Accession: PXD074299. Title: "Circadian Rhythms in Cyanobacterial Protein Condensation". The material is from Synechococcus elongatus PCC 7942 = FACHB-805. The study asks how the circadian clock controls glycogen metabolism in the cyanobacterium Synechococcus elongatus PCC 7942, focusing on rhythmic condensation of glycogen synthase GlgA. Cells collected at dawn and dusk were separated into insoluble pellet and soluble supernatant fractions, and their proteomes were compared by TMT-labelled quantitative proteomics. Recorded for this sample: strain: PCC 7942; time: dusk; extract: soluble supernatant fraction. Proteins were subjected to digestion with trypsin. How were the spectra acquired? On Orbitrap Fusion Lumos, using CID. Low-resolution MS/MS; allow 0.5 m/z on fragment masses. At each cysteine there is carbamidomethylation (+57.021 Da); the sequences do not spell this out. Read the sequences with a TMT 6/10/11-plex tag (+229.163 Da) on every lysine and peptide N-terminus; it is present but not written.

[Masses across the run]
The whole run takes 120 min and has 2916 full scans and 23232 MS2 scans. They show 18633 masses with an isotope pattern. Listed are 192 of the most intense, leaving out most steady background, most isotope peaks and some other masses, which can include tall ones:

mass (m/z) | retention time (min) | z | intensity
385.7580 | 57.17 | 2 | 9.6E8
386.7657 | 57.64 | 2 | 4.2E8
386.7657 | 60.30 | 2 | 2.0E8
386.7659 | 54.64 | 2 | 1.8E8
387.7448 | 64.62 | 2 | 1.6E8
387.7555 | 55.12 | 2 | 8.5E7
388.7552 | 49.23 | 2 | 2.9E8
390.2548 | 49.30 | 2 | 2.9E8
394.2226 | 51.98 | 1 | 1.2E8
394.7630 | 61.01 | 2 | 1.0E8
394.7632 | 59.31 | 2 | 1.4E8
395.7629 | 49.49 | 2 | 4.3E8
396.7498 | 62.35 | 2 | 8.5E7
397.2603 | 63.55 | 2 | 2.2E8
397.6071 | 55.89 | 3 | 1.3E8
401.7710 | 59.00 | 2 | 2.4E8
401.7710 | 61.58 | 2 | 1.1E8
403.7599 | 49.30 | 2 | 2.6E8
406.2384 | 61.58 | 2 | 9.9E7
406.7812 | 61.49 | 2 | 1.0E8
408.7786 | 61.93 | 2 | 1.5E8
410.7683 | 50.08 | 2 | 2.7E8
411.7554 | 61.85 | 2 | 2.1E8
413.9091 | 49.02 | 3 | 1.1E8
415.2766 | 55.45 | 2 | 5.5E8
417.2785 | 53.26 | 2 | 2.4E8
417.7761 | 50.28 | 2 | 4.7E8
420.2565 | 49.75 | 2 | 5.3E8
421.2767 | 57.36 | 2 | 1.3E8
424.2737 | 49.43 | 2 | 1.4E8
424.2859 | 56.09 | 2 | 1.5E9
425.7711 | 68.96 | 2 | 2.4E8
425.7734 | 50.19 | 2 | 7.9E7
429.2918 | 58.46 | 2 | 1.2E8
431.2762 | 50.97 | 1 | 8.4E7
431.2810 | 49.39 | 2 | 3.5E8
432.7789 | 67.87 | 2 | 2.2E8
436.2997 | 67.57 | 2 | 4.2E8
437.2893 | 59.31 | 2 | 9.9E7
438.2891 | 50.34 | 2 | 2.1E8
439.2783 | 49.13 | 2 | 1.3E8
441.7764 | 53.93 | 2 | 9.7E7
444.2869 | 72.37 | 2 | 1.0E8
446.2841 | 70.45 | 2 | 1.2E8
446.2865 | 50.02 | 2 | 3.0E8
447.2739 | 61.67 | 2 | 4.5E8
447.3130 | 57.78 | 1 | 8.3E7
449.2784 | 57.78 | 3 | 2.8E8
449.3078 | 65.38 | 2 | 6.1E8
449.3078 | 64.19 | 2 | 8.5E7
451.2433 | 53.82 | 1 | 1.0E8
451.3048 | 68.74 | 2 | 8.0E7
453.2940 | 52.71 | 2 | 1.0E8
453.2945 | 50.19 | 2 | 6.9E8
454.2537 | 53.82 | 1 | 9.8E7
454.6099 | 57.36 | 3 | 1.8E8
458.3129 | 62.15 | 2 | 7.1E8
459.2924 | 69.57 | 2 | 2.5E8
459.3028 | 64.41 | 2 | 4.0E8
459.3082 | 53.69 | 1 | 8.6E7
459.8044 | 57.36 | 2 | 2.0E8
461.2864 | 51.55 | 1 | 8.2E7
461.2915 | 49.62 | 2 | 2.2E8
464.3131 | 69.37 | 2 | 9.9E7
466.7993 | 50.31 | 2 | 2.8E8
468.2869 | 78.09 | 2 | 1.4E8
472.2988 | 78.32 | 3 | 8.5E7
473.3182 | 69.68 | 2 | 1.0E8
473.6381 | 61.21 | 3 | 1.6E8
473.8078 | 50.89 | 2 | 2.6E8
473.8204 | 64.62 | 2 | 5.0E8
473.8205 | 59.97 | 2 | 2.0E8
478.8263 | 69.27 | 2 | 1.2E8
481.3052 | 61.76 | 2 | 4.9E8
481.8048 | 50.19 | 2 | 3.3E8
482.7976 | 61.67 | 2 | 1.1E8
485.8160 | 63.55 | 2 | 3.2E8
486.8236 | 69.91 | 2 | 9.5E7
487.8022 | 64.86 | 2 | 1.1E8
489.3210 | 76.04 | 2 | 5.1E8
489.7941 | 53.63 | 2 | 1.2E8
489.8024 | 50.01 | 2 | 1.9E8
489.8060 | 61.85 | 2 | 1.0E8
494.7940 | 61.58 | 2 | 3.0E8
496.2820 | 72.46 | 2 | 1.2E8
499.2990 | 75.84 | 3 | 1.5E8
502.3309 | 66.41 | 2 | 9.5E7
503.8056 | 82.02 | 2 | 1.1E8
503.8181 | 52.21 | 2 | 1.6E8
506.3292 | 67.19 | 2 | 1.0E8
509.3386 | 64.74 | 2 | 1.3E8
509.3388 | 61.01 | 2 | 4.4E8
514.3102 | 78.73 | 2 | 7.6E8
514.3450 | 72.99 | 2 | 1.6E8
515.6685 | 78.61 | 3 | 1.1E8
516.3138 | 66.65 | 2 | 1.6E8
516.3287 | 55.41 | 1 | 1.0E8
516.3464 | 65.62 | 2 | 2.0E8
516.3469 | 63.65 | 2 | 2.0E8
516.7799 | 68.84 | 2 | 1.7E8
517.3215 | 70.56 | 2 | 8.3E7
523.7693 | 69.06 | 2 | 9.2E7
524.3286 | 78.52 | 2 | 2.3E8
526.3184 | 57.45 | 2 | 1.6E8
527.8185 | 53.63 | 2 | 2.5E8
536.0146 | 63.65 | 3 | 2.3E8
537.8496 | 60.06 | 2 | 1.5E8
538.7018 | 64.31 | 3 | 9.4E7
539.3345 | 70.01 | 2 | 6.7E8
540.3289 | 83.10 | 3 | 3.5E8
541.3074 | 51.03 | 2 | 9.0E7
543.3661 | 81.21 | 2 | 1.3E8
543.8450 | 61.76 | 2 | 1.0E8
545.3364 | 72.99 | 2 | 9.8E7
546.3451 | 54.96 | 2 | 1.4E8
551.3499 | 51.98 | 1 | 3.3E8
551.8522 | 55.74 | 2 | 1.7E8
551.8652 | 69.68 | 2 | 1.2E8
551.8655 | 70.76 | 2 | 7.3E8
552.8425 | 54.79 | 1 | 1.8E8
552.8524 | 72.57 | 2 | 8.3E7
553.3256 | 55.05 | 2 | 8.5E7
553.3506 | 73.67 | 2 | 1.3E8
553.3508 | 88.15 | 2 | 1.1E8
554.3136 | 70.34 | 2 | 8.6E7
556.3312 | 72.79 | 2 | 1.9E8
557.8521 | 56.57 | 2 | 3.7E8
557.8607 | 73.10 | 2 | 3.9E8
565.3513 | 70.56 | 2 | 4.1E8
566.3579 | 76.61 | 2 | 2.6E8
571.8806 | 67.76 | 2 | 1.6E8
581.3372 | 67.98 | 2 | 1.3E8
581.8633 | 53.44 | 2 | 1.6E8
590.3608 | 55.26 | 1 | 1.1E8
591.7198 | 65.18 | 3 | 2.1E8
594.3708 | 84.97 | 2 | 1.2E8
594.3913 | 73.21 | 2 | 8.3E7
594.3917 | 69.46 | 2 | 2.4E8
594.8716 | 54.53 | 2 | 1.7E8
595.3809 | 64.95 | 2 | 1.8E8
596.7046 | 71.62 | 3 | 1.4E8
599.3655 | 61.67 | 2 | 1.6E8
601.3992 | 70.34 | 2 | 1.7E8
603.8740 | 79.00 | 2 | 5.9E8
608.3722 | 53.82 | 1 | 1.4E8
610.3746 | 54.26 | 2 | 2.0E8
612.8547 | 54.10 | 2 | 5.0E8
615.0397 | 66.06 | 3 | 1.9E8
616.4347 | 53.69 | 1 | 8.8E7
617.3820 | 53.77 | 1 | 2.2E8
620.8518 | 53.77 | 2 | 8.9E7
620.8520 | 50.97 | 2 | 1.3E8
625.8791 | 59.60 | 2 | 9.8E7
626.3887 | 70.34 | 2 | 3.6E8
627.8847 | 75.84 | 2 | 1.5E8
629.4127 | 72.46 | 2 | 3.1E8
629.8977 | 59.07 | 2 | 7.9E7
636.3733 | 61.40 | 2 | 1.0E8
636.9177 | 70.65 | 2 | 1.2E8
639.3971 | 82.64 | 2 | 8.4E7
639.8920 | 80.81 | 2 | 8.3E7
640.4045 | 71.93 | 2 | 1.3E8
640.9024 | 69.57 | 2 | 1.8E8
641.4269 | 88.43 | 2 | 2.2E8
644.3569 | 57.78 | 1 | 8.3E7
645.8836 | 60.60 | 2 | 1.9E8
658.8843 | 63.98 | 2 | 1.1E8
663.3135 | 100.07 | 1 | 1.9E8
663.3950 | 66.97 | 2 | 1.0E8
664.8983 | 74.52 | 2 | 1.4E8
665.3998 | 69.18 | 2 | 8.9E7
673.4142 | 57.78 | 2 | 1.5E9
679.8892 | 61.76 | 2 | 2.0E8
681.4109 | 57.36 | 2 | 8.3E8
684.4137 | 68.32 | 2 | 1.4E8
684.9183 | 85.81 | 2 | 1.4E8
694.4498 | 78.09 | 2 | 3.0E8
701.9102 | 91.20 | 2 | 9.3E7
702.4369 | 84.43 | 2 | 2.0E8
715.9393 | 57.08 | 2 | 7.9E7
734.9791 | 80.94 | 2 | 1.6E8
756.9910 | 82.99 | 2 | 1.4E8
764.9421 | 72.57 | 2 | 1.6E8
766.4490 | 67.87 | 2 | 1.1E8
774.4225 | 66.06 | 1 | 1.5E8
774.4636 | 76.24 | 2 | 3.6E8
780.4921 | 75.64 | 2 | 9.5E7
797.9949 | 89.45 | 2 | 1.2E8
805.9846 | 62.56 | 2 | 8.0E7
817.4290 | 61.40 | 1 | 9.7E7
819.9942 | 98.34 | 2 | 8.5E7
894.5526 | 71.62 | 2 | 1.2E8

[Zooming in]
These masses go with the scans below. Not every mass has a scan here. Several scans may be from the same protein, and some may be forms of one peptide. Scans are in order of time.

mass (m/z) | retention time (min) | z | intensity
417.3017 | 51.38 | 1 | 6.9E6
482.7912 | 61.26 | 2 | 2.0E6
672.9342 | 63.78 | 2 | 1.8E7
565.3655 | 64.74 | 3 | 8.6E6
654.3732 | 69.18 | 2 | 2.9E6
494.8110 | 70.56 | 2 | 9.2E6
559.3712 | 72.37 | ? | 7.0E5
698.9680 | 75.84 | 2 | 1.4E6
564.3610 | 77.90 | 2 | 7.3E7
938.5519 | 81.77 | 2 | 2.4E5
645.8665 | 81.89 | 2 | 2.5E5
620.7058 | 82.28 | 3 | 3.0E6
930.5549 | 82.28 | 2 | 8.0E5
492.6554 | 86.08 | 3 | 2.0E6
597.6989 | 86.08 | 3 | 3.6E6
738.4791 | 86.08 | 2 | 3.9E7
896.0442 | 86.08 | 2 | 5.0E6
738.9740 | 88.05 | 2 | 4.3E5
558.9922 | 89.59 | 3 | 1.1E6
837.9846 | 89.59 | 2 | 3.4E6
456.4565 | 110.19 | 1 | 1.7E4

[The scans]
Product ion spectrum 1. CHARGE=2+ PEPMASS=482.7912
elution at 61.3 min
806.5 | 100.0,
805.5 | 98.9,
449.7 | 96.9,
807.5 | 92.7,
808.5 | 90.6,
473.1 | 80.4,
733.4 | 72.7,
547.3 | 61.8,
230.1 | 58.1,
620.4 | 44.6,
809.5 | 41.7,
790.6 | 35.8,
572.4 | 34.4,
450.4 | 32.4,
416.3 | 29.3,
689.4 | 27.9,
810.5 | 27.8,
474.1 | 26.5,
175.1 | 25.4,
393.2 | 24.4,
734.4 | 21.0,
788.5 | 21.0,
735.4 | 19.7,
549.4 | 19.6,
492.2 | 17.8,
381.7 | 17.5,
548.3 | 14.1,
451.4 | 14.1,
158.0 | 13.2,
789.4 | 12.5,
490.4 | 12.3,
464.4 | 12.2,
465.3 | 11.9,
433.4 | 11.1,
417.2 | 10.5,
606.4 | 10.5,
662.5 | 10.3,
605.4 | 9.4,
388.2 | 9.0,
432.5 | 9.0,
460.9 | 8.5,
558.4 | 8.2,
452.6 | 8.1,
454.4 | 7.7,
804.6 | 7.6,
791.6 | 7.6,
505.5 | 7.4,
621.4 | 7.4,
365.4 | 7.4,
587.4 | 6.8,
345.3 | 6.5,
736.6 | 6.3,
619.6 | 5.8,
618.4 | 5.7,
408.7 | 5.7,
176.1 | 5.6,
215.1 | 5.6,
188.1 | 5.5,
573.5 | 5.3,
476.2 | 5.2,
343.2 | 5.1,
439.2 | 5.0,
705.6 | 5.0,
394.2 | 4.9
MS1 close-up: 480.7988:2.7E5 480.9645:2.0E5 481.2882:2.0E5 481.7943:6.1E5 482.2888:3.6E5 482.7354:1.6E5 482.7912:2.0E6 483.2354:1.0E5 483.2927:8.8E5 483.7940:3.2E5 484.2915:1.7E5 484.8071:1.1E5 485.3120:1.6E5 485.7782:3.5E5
Explained peaks: y1 +R 175.1, y3 +LG 345.3, y4 +A 416.3, y5 +G 473.1, y6 +V 572.4, b1 +Y 393.2, b2 +V 492.2, b3 +G 549.4, b4 +A 620.4, b5 +L 733.4, b6 +G 790.6, y1-NH3 158.0, y2-NH3 215.1, a1 365.4, a2 464.4, b1 M+1 394.2, y4 M+1 417.2, y5 M+1 474.1, y6 M+1 573.5, b4 M+1 621.4, b5 M+1 734.4, b6 M+1 791.6
Peptide matches:
  YVGALGR [very high]

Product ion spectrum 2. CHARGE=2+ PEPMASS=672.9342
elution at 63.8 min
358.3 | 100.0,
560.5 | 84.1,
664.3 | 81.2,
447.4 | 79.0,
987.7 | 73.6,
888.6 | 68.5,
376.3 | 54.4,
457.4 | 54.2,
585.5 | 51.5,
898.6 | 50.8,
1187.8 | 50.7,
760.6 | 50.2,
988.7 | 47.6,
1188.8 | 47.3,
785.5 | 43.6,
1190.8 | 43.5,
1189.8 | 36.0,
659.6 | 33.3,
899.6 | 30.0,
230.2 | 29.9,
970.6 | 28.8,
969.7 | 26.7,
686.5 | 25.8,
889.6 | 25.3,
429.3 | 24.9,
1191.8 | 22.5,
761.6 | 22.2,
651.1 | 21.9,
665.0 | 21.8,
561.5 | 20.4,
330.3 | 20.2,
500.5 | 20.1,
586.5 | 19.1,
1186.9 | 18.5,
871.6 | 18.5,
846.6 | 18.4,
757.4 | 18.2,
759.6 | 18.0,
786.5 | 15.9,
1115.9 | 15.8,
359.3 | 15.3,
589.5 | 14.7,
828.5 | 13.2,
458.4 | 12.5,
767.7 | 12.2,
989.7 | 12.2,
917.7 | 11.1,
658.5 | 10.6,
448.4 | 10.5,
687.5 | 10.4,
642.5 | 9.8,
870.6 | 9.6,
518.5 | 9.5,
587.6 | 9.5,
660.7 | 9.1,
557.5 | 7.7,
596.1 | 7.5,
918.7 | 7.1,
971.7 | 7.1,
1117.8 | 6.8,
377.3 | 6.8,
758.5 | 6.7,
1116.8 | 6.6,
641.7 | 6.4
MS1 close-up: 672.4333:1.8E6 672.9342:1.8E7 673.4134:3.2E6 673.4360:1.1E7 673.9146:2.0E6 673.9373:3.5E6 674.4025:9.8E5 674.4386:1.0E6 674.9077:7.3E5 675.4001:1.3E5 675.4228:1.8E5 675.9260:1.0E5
Explained peaks: y1 +K 376.3, y2 +A 447.4, y3 +L 560.5, y4 +V 659.6, y5 +T 760.6, y6 +Q 888.6, y7 +V 987.7, b1 +Q 358.3, b2 +V 457.4, b3 +Q 585.5, b4 +T 686.5, b5 +V 785.5, b6 +L 898.6, b7 +A 969.7, y4-NH3 642.5, y6-NH3 871.6, a1 330.3, a3 557.5, a4 658.5, a2 or y2-H2O 429.3, y6-H2O or a6 870.6, prec-H2O²⁺ 664.3, y1 M+1 377.3, y2 M+1 448.4, b2 M+1 458.4, y3 M+1 561.5, b3 M+1 586.5, y4 M+1 660.7, b4 M+1 687.5, y5 M+1 761.6, b5 M+1 786.5, y6 M+1 889.6, b6 M+1 899.6, y7 M+1 988.7
Peptide matches:
  QVQTVLAK [very high]

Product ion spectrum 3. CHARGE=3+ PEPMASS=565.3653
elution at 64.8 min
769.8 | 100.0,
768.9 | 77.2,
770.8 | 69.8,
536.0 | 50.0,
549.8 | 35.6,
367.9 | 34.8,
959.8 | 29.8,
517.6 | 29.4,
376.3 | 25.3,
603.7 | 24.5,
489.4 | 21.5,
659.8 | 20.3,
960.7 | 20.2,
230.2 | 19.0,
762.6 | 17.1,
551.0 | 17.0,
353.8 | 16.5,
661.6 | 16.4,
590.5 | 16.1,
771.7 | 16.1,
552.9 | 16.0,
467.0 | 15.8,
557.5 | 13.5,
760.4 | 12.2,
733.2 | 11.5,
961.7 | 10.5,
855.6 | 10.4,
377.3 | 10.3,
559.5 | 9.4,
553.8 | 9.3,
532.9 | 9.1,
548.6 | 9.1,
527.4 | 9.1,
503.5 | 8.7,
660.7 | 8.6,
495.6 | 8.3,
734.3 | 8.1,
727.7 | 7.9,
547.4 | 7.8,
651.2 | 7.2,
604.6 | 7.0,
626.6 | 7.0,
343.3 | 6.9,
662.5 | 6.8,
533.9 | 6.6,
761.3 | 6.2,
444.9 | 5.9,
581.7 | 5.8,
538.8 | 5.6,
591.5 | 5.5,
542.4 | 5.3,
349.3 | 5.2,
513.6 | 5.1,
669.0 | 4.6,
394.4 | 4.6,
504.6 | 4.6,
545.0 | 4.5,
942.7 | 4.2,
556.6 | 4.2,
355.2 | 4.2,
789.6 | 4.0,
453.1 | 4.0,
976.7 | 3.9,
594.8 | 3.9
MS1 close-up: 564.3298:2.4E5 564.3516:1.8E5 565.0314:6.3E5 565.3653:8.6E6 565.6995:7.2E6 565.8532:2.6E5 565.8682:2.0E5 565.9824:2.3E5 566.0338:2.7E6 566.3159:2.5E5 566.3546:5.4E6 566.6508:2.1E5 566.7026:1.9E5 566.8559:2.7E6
Explained peaks: y1 +K 376.3, y2 +L 489.4, y3 +T 590.5, y4 +A 661.6, y5 +T 762.6, b2²⁺ +FK 367.9, b4²⁺ +PT 467.0, b5²⁺ +T 517.6, b6²⁺ +A 552.9, b7²⁺ +T 603.7, a1 349.3, y8²⁺ or b8²⁺ 659.8, prec-H2O³⁺ 559.5, y3 M+1 591.5, y4 M+1 662.5
Peptide matches:
  FKPTTATLK [very high]

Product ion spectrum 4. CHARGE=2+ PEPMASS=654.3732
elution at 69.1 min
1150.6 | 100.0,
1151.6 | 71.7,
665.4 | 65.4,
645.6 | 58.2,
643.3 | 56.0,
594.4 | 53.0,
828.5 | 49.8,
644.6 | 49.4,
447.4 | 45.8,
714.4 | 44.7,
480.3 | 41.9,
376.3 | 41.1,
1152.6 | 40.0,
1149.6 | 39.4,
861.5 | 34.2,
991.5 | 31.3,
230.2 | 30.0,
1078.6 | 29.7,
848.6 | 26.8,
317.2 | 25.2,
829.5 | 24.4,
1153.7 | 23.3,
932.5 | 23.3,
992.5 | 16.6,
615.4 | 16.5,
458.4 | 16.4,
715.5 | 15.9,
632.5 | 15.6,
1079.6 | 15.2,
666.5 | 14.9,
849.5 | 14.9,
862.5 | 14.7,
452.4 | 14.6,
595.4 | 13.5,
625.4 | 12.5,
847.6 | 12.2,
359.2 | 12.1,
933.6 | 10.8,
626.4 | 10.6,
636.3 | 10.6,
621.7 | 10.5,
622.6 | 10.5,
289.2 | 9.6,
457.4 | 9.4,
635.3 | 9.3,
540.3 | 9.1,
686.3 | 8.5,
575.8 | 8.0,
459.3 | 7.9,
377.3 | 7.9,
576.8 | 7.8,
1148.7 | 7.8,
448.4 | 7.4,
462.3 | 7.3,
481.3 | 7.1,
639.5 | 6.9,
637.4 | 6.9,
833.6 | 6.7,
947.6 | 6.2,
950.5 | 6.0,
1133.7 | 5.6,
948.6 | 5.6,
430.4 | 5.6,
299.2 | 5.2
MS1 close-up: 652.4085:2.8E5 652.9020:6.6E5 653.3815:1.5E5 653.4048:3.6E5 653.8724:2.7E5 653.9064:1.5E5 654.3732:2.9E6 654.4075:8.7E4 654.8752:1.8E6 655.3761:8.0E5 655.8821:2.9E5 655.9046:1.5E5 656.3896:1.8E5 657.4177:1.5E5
Explained peaks: y1 +K 376.3, y2 +A 447.4, y3 +F 594.4, y4 +A 665.4, y5 +Y 828.5, y6 +Y 991.5, b1 +S 317.2, b2 +Y 480.3, b3 +Y 643.3, b4 +A 714.4, b5 +F 861.5, b6 +A 932.5, y1-NH3 359.2, y2-NH3 430.4, b2-H2O 462.3, b3-H2O 625.4, a1 289.2, a2 452.4, a3 615.4, prec-H2O²⁺ 645.6, y1 M+1 377.3, y2 M+1 448.4, b2 M+1 481.3, y3 M+1 595.4, y4 M+1 666.5, b4 M+1 715.5, y5 M+1 829.5, b5 M+1 862.5, b6 M+1 933.6, y6 M+1 992.5
Peptide matches:
  SYYAFAK [very high]

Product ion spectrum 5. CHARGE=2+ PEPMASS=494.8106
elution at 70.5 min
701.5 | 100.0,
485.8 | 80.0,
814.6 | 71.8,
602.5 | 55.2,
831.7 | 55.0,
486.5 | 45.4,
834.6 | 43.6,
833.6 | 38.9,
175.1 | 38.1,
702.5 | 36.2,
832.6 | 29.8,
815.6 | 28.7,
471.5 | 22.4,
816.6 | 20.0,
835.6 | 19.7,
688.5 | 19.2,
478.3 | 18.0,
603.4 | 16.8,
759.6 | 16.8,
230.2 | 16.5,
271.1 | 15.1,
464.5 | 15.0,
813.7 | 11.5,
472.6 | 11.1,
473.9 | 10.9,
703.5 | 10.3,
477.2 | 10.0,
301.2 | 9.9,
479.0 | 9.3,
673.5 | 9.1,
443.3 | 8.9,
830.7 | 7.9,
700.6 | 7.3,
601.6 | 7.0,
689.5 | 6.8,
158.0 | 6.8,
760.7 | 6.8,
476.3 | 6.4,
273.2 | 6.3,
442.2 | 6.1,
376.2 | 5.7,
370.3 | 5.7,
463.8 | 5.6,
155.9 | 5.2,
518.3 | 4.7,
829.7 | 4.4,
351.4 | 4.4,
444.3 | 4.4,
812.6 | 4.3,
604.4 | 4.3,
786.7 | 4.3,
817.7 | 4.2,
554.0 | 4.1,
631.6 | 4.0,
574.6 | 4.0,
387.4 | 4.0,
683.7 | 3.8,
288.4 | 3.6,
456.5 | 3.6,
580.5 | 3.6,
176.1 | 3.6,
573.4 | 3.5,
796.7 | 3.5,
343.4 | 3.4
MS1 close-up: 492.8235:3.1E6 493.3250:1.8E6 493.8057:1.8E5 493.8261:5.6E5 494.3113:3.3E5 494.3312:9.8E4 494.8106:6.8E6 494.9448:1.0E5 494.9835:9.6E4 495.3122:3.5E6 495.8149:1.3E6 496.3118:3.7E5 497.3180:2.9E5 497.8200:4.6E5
Explained peaks: y1 +R 175.1, y2 +L 288.4, y3 +V 387.4, y4 +M 518.3, y5 +L 631.6, y6 +G 688.5, b1 +A 301.2, b3 +GL 471.5, b4 +M 602.5, b5 +V 701.5, b6 +L 814.6, y3-NH3 370.3, a1 273.2, a3 443.3, a5 673.5, prec-H2O²⁺ 485.8, b4 M+1 603.4, y6 M+1 689.5, b5 M+1 702.5, b6 M+1 815.6
Peptide matches:
  AGLMVLR [very high]

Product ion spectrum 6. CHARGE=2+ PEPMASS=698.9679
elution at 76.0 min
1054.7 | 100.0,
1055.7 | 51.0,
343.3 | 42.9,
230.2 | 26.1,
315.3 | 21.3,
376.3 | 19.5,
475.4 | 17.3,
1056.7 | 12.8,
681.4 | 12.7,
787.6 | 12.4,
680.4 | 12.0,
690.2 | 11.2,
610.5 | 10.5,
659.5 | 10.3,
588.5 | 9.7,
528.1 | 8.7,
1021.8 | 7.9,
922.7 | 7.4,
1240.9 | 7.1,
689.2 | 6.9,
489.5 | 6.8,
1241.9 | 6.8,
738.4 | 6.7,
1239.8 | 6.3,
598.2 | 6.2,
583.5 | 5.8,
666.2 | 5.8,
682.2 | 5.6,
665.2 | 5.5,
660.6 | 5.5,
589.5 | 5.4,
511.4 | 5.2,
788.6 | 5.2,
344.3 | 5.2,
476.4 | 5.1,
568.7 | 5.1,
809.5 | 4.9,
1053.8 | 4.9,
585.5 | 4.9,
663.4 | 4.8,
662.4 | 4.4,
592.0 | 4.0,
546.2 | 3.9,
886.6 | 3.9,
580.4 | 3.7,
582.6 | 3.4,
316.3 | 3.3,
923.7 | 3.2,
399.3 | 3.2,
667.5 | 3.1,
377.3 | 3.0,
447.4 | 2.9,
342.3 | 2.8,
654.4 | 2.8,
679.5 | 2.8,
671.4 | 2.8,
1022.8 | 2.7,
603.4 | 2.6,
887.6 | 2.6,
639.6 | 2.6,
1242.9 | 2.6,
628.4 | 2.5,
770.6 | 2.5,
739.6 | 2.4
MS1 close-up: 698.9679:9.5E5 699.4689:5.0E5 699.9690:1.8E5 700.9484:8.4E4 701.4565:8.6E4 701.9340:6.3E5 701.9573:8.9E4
Explained peaks: y1 +K 376.3, y2 +V 475.4, y3 +I 588.5, y4 +A 659.5, y5 +Q 787.6, y6 +V 886.6, y8 +PA 1054.7, y8²⁺ 528.1, b1 +I 343.3, b3 +PA 511.4, b4 +V 610.5, b5 +Q 738.4, b6 +A 809.5, b7 +I 922.7, b8 +V 1021.8, y5-NH3 770.6, a1 315.3, prec-H2O²⁺ 690.2, y1 M+1 377.3, y2 M+1 476.4, y4 M+1 660.6, b5 M+1 739.6, y5 M+1 788.6, y6 M+1 887.6, b7 M+1 923.7, b8 M+1 1022.8, y8 M+1 1055.7
Peptide matches:
  IPAVQAIVK [very high]

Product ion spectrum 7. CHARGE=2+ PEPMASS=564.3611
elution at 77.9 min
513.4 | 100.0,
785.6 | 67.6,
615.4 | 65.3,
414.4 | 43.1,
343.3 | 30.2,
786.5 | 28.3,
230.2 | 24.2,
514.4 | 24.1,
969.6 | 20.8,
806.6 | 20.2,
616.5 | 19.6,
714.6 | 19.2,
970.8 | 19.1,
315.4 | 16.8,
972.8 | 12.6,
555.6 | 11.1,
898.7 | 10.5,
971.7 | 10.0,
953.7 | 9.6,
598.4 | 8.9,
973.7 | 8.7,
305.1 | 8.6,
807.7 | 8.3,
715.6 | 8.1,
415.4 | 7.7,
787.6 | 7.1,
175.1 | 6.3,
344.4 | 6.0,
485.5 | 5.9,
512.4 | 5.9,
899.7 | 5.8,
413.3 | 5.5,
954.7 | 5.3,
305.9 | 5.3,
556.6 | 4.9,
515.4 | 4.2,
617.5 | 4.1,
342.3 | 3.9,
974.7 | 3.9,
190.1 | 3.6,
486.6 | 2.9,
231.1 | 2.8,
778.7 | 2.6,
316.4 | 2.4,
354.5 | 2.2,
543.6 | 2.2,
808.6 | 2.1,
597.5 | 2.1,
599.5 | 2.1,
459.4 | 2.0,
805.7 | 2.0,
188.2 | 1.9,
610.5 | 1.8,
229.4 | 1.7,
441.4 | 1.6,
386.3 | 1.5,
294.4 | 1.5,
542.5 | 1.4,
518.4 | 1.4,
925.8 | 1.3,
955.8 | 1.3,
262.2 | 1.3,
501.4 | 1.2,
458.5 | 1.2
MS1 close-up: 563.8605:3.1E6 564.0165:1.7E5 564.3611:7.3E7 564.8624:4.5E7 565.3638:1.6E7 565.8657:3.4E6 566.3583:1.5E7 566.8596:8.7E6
Explained peaks: y1 +R 175.1, y5 615.4, y6 +V 714.6, y7 +A 785.6, b1 +I 343.3, b2 +A 414.4, b3 +V 513.4, b4 +P 610.5, b6 +PV 806.6, b7 +F 953.7, y5-H2O 597.5, y5-NH3 598.4, a1 315.4, a2 386.3, a3 485.5, a6 778.7, prec-H2O²⁺ 555.6, b2 M+1 415.4, b3 M+1 514.4, y5-NH3 M+1 599.5, y5 M+1 616.5, y6 M+1 715.6, y7 M+1 786.5, b6 M+1 807.7, b7 M+1 954.7
Peptide matches:
  IAVPPVFR [very high]

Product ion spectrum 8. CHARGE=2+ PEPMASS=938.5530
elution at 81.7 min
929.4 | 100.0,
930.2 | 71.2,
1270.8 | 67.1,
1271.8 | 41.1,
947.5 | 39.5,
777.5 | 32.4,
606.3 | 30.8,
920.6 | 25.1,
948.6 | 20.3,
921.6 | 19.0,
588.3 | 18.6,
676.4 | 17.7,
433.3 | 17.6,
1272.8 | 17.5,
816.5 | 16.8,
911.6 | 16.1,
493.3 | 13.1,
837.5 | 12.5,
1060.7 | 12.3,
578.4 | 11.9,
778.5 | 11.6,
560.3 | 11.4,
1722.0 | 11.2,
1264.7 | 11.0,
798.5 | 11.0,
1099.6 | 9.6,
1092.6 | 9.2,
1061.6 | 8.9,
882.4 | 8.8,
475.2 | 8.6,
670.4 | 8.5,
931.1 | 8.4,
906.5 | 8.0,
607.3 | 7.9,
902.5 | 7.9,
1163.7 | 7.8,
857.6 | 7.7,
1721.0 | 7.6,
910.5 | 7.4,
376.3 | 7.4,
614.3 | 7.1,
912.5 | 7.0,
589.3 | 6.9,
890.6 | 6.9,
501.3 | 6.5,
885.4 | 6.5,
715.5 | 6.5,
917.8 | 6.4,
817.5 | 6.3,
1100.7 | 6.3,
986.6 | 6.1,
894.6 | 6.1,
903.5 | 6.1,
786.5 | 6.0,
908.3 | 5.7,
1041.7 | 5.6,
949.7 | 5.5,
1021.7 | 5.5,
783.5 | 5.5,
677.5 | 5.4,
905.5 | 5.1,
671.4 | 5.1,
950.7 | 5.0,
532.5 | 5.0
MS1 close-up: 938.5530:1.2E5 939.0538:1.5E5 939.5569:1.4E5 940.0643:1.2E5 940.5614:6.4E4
Explained peaks: -
Peptide matches: no peptide assigned

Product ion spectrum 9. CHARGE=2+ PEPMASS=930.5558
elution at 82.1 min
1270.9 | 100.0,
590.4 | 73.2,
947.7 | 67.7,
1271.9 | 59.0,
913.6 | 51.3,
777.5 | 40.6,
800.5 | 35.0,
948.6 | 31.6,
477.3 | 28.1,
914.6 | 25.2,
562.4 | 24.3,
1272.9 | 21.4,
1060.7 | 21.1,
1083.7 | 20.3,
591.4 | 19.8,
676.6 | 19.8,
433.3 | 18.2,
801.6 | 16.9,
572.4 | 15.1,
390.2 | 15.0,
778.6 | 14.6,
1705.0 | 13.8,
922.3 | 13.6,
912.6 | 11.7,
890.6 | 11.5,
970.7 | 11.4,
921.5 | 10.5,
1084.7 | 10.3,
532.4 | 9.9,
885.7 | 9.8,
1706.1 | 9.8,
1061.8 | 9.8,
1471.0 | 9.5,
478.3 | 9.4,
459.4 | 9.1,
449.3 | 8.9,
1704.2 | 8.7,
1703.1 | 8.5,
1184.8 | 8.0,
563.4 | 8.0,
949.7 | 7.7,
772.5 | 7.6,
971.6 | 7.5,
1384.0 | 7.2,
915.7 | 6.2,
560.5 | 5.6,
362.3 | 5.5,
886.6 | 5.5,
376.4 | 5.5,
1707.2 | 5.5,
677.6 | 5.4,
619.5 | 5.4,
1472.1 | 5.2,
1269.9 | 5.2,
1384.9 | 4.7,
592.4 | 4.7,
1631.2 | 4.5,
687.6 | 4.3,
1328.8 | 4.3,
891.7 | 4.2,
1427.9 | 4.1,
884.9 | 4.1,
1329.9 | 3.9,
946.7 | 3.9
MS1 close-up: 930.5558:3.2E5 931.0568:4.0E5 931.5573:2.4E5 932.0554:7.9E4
Explained peaks: y1 +K 376.4, y2 +G 433.3, y3 +V 532.4, y4 +S 619.5, y5 +G 676.6, y6 +T 777.5, y7 +I 890.6, y8 +G 947.7, y9 +I 1060.7, y11 +PL 1270.9, y12 +L 1384.0, y13 +S 1471.0, b1 +C 390.2, b2 +S 477.3, b3 +L 590.4, b4 +P 687.6, b5 +L 800.5, b6 +I 913.6, b7 +G 970.7, b8 +I 1083.7, b9 +T 1184.8, b11 +GS 1328.8, b12 +V 1427.9, b2-H2O 459.4, b3-H2O 572.4, a1 362.3, a2 449.3, a3 562.4, a5 772.5, a6 885.7, prec-H2O²⁺ 921.5, b2 M+1 478.3, b3 M+1 591.4, y5 M+1 677.6, y6 M+1 778.6, b5 M+1 801.6, y7 M+1 891.7, b6 M+1 914.6, y8 M+1 948.6, b7 M+1 971.6, y9 M+1 1061.8, b8 M+1 1084.7, y11 M+1 1271.9, b11 M+1 1329.9, y12 M+1 1384.9, y13 M+1 1472.1
Peptide matches:
  CSLPLIGITGSVGK [very high]

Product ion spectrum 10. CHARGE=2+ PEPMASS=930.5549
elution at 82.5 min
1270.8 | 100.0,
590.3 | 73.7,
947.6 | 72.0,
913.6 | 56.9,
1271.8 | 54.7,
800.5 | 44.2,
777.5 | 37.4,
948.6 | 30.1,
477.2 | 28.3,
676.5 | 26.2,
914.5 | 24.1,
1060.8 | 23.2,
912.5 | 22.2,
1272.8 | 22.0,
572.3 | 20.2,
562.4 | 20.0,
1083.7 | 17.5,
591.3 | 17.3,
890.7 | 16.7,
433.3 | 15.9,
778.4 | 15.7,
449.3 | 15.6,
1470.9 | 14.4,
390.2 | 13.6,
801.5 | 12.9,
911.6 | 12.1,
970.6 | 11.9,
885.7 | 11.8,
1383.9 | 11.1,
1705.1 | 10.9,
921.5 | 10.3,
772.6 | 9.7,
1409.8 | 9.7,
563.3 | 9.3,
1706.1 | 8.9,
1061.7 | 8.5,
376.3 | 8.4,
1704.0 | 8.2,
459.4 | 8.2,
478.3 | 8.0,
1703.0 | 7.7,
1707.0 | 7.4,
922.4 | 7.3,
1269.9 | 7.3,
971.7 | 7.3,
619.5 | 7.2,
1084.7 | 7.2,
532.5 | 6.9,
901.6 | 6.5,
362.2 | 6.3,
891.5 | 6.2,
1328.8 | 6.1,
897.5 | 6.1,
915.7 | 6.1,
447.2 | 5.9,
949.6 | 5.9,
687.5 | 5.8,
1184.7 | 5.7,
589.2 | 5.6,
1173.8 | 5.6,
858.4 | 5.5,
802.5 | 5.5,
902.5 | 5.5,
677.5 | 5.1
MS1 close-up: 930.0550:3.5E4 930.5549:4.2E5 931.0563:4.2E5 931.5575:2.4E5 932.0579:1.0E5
The same precursor as scan 9 and at about the same time. The peaks in common include that scan's y5, y6, y7, y8, y9, y11, y12 and y13.
Explained peaks: y1 +K 376.3, y2 +G 433.3, y3 +V 532.5, y4 +S 619.5, y5 +G 676.5, y6 +T 777.5, y7 +I 890.7, y8 +G 947.6, y9 +I 1060.8, y10 +L 1173.8, y11 +P 1270.8, y12 +L 1383.9, y13 +S 1470.9, b1 +C 390.2, b2 +S 477.2, b3 +L 590.3, b4 +P 687.5, b5 +L 800.5, b6 +I 913.6, b7 +G 970.6, b8 +I 1083.7, b9 +T 1184.7, b11 +GS 1328.8, b2-H2O 459.4, b3-H2O 572.3, b12-H2O 1409.8, a1 362.2, a2 449.3, a3 562.4, a5 772.6, a6 885.7, prec-H2O²⁺ 921.5, b2 M+1 478.3, b3 M+1 591.3, y5 M+1 677.5, y6 M+1 778.4, b5 M+1 801.5, y7 M+1 891.5, b6 M+1 914.5, y8 M+1 948.6, b7 M+1 971.7, y9 M+1 1061.7, b8 M+1 1084.7, y11 M+1 1271.8
Peptide matches:
  CSLPLIGITGSVGK [very high]

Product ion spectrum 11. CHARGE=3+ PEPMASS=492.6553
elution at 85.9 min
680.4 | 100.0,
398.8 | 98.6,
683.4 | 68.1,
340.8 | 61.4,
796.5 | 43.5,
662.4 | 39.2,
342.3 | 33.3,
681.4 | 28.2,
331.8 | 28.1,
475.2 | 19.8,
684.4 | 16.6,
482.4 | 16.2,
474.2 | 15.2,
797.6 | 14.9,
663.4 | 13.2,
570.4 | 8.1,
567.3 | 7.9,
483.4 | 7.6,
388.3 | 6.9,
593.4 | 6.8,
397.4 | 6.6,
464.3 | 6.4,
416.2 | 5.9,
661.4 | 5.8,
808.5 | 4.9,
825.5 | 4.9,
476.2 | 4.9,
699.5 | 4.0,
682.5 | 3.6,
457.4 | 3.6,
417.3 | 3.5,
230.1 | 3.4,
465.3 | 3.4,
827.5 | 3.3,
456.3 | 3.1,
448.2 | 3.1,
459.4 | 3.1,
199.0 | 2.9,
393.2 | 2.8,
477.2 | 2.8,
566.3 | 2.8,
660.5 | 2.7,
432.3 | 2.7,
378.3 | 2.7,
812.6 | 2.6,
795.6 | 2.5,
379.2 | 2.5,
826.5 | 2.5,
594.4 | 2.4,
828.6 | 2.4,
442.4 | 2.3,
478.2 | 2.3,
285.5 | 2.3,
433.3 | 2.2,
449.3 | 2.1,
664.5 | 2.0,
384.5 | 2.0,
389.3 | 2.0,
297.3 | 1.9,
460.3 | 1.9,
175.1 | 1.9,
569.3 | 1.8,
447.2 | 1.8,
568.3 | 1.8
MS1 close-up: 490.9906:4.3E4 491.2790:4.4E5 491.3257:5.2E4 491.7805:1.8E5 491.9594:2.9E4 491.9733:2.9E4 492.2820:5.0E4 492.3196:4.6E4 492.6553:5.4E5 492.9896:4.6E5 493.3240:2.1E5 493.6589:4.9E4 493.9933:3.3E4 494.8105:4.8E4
Explained peaks: y1 +R 175.1, y4 +PIP 482.4, y6 +PT 680.4, y6²⁺ 340.8, y7²⁺ +L 397.4, b2 +VL 442.4, b3 +Q 570.4, b4 +L 683.4, b4²⁺ 342.3, b5 +L 796.5, b5²⁺ 398.8, y4-H2O 464.3, y6-H2O²⁺ 331.8, y6 M+1 681.4, b4 M+1 684.4, b5 M+1 797.6
Peptide matches:
  VLQLLPTPIPR [very high]

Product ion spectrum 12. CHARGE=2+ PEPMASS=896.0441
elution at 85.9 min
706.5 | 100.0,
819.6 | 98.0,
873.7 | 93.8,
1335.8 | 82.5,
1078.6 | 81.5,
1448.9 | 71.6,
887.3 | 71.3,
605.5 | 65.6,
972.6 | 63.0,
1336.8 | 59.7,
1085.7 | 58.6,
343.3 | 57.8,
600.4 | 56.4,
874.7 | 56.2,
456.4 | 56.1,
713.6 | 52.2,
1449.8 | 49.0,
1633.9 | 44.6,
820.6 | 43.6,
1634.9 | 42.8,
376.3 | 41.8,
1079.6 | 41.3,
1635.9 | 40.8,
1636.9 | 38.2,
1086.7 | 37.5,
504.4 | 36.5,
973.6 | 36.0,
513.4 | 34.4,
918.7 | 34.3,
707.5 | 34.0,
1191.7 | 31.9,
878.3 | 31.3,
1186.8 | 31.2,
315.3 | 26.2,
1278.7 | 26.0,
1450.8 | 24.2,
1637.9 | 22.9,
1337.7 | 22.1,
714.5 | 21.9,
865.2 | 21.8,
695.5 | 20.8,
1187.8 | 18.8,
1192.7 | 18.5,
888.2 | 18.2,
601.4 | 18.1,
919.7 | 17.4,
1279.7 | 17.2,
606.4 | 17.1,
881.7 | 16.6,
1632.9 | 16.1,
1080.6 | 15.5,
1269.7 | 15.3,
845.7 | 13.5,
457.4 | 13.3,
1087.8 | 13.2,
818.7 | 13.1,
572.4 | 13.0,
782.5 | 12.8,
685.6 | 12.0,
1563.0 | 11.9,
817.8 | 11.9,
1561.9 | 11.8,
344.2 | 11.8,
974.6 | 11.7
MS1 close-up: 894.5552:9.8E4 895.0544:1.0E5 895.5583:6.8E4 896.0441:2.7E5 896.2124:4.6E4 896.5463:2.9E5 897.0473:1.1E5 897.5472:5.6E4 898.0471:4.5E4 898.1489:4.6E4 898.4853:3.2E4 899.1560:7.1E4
Explained peaks: y1 +K 376.3, y2 +Q 504.4, y3 +T 605.5, y4 +T 706.5, y5 +L 819.6, y6 +V 918.7, y7 +C 1078.6, y8 +L 1191.7, y9 +S 1278.7, y10 +G 1335.8, y11 +L 1448.9, b1 +I 343.3, b2 +L 456.4, b3 +G 513.4, b4 +S 600.4, b5 +L 713.6, b7 +CV 972.6, b8 +L 1085.7, b9 +T 1186.8, b5-H2O 695.5, b10-H2O 1269.7, a1 315.3, a4 572.4, a5 685.6, prec-H2O²⁺ 887.3, b2 M+1 457.4, b4 M+1 601.4, y3 M+1 606.4, y4 M+1 707.5, b5 M+1 714.5, y5 M+1 820.6, y6 M+1 919.7, b7 M+1 973.6, y7 M+1 1079.6, b8 M+1 1086.7, b9 M+1 1187.8, y8 M+1 1192.7, y9 M+1 1279.7, y10 M+1 1336.8, y11 M+1 1449.8
Peptide matches:
  ILGSLCVLTTQK [very high]

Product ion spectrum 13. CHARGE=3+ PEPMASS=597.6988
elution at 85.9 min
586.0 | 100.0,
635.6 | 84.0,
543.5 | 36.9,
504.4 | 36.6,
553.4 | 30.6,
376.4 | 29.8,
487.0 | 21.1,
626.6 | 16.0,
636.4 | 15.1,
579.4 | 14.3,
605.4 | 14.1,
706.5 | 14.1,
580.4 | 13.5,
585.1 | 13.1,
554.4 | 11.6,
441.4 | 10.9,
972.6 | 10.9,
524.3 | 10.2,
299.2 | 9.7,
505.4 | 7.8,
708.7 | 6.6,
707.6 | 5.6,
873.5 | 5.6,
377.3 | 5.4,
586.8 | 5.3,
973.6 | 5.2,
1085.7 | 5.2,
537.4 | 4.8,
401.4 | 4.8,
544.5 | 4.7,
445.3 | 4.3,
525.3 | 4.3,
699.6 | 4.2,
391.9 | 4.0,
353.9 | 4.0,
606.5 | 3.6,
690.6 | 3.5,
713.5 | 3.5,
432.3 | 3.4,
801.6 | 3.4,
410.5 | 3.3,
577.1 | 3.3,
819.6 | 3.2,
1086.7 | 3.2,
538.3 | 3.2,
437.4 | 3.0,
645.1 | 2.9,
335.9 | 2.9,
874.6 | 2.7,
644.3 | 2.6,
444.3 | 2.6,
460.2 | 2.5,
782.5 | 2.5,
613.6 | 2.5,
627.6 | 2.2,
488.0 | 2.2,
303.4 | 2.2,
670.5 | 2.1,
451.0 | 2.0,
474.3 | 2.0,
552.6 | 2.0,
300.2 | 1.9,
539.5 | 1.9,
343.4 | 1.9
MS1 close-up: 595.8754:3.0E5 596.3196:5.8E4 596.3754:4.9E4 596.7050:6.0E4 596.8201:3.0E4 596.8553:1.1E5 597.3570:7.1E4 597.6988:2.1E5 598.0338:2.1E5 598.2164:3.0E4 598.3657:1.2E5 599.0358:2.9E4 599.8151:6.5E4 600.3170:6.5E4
Same neutral mass as scan 12, in a different charge state and at about the same time. Recurring here: that scan's b5, b7, b8, y1, y2, y3, y4 and y5.
Explained peaks: y1 +K 376.4, y2 +Q 504.4, y3 +T 605.4, y4 +T 706.5, y5 +L 819.6, b1 +I 343.4, b5 713.5, b6 +C 873.5, b6²⁺ 437.4, b7 +V 972.6, b7²⁺ 487.0, b8 +L 1085.7, b8²⁺ 543.5, y5-H2O 801.6, b9-H2O²⁺ 585.1, b10-H2O²⁺ 635.6, y1 M+1 377.3, y2 M+1 505.4, y3 M+1 606.5, y4 M+1 707.6, b6 M+1 874.6, b7 M+1 973.6, b8 M+1 1086.7
Peptide matches:
  ILGSLCVLTTQK [very high]

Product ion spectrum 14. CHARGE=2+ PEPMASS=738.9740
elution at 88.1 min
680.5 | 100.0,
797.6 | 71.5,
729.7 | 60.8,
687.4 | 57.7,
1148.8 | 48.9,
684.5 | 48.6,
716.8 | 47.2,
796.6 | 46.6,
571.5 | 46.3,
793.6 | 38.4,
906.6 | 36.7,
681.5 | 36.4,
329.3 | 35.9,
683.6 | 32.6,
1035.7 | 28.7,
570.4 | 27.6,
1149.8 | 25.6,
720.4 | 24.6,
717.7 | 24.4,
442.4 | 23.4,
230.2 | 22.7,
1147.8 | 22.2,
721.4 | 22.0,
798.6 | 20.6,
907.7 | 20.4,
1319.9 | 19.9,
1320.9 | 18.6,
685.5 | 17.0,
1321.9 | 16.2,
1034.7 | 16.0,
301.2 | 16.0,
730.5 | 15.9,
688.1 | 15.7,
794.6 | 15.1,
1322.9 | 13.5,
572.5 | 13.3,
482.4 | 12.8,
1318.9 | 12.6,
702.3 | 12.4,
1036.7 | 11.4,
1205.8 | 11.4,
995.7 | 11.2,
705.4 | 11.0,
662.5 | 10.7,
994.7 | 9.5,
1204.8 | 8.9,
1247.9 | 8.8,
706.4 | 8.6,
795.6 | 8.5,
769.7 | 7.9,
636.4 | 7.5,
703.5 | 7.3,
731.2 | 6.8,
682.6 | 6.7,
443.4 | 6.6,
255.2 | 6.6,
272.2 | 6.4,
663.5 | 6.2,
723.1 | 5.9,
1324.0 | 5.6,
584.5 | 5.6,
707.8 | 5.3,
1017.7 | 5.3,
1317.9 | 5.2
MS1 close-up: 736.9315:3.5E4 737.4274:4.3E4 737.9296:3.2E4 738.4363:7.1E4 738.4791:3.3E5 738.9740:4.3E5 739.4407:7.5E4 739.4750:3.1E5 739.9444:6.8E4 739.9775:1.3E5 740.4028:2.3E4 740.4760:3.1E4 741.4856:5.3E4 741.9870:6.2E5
Compared with scan 11, the neutral mass is about 0.99 Da heavier. Recurring here: scan 11's b2, y4 and y6.
Explained peaks: y2 +PR 272.2, y4 +PI 482.4, y6 +PT 680.5, y7 +L 793.6, y8 +L 906.6, y9 +Q(deam) 1035.7, y10 +L 1148.8, b1 +V 329.3, b2 +L 442.4, b3 +Q(deam) 571.5, b4 +L 684.5, b5 +L 797.6, b7 +PT 995.7, b9 +PI 1205.8, y2-NH3 255.2, y6-H2O 662.5, y9-H2O 1017.7, a1 301.2, a5 769.7, prec-H2O²⁺ 729.7, b2 M+1 443.4, b3 M+1 572.5, y6 M+1 681.5, b4 M+1 685.5, y7 M+1 794.6, b5 M+1 798.6, y8 M+1 907.7, y9 M+1 1036.7, y10 M+1 1149.8
Peptide matches:
  VLQ(deam)LLPTPIPR [high]

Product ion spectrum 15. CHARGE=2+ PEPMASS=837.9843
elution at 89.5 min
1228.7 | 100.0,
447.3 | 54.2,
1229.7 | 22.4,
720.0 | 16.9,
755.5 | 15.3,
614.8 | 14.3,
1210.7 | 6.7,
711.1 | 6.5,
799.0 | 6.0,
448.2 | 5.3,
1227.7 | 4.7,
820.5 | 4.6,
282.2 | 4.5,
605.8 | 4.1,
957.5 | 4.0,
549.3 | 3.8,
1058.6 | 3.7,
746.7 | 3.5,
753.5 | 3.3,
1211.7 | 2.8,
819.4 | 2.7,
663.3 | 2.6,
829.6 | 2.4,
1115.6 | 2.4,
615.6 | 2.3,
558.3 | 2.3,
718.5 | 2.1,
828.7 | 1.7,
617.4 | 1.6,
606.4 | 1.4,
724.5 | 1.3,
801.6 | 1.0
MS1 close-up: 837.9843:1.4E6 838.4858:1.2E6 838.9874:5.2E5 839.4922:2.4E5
Explained peaks: y4 447.3, y6 +GI 617.4, y7 +T 718.5, b8 957.5, b9 +T 1058.6, b10 +G 1115.6, b11 +I 1228.7, b11-H2O 1210.7, y4 M+1 448.2, b11 M+1 1229.7
Peptide matches:
  GVAATSLQTGIPIAF [high]

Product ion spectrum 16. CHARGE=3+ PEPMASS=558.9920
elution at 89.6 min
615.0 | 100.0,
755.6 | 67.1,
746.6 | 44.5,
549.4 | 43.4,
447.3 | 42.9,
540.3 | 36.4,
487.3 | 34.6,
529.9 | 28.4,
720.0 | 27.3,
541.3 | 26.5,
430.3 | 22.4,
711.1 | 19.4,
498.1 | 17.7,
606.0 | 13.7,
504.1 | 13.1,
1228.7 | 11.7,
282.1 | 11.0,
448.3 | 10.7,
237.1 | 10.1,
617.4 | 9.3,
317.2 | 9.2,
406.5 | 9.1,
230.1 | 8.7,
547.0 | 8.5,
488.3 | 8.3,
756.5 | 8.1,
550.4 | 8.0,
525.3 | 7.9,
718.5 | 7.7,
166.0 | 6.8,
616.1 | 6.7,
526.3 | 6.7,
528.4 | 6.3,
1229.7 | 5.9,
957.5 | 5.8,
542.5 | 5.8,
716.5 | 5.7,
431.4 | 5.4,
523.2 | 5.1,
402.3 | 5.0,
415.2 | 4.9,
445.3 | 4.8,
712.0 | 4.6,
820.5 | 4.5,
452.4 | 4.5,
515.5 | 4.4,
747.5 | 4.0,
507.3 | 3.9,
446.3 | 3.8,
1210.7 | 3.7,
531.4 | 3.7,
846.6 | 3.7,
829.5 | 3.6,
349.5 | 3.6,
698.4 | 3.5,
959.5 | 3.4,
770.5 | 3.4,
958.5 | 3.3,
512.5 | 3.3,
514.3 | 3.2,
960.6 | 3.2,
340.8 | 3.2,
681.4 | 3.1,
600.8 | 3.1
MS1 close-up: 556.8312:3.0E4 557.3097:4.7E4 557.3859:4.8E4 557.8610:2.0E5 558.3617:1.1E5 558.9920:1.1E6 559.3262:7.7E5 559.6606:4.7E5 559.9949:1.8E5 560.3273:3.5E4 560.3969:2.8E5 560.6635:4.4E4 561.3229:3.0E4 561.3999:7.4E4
The same neutral mass as scan 15, in a different charge state and at about the same time. The peaks in common include that scan's b8, b11, y4, y6 and y7.
Explained peaks: y1 +F 166.0, y2 +A 237.1, y4 +PI 447.3, y6 +GI 617.4, y7 +T 718.5, y8 +Q 846.6, y9 +L 959.5, b4 528.4, b6 +TS 716.5, b7 +L 829.5, b8 +Q 957.5, b9²⁺ +T 529.9, b11 +GI 1228.7, b11²⁺ 615.0, b13²⁺ +PI 720.0, b14²⁺ +A 755.6, b6-H2O 698.4, b7-H2O²⁺ 406.5, b10-H2O²⁺ 549.4, b11-H2O²⁺ 606.0, b13-H2O²⁺ 711.1, b14-H2O²⁺ 746.6, y4 M+1 448.3, b8 M+1 958.5, b11 M+1 1229.7
Peptide matches:
  GVAATSLQTGIPIAF [high]

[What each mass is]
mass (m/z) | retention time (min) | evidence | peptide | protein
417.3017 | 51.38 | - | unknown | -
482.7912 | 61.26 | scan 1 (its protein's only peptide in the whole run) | YVGALGR | ABC-transporter membrane fusion protein (Q31NW5) (rests on one peptide)
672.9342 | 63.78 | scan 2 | QVQTVLAK | Flavoprotein (Q31M79)
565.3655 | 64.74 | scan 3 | FKPTTATLK | Flavoprotein (Q31M79)
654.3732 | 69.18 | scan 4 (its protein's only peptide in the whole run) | SYYAFAK | polA (rests on one peptide)
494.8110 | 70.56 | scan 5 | AGLMVLR | Flavoprotein (Q31M79)
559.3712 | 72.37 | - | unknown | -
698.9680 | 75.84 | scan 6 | IPAVQAIVK | dnaK2
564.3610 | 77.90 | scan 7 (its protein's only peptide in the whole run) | IAVPPVFR | Anti-sigma K factor RskA C-terminal domain-containing protein (Q31LN4) (rests on one peptide)
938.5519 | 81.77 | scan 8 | unknown | -
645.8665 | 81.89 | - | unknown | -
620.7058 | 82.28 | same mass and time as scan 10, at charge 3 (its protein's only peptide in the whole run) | CSLPLIGITGSVGK | murF (rests on one peptide)
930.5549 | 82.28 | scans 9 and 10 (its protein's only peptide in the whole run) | CSLPLIGITGSVGK | murF (rests on one peptide)
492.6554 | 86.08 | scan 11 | VLQLLPTPIPR | Flavoprotein (Q31M79)
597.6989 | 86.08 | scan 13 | ILGSLCVLTTQK | Flavoprotein (Q31M79)
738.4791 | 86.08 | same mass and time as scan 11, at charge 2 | VLQLLPTPIPR | Flavoprotein (Q31M79)
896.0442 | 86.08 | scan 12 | ILGSLCVLTTQK | Flavoprotein (Q31M79)
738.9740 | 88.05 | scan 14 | VLQ(deam)LLPTPIPR | Flavoprotein (Q31M79)
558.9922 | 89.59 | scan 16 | GVAATSLQTGIPIAF | ribH
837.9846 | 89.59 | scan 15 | GVAATSLQTGIPIAF | ribH
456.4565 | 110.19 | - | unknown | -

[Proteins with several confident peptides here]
- Scans 2, 3, 5, 11, 12, 13 and 14: 5 peptides of Flavoprotein (Synpcc7942_1810, Q31M79). These scans cover residues 16-22, 152-162, 218-225, 387-395 and 438-449 of its 584 residues.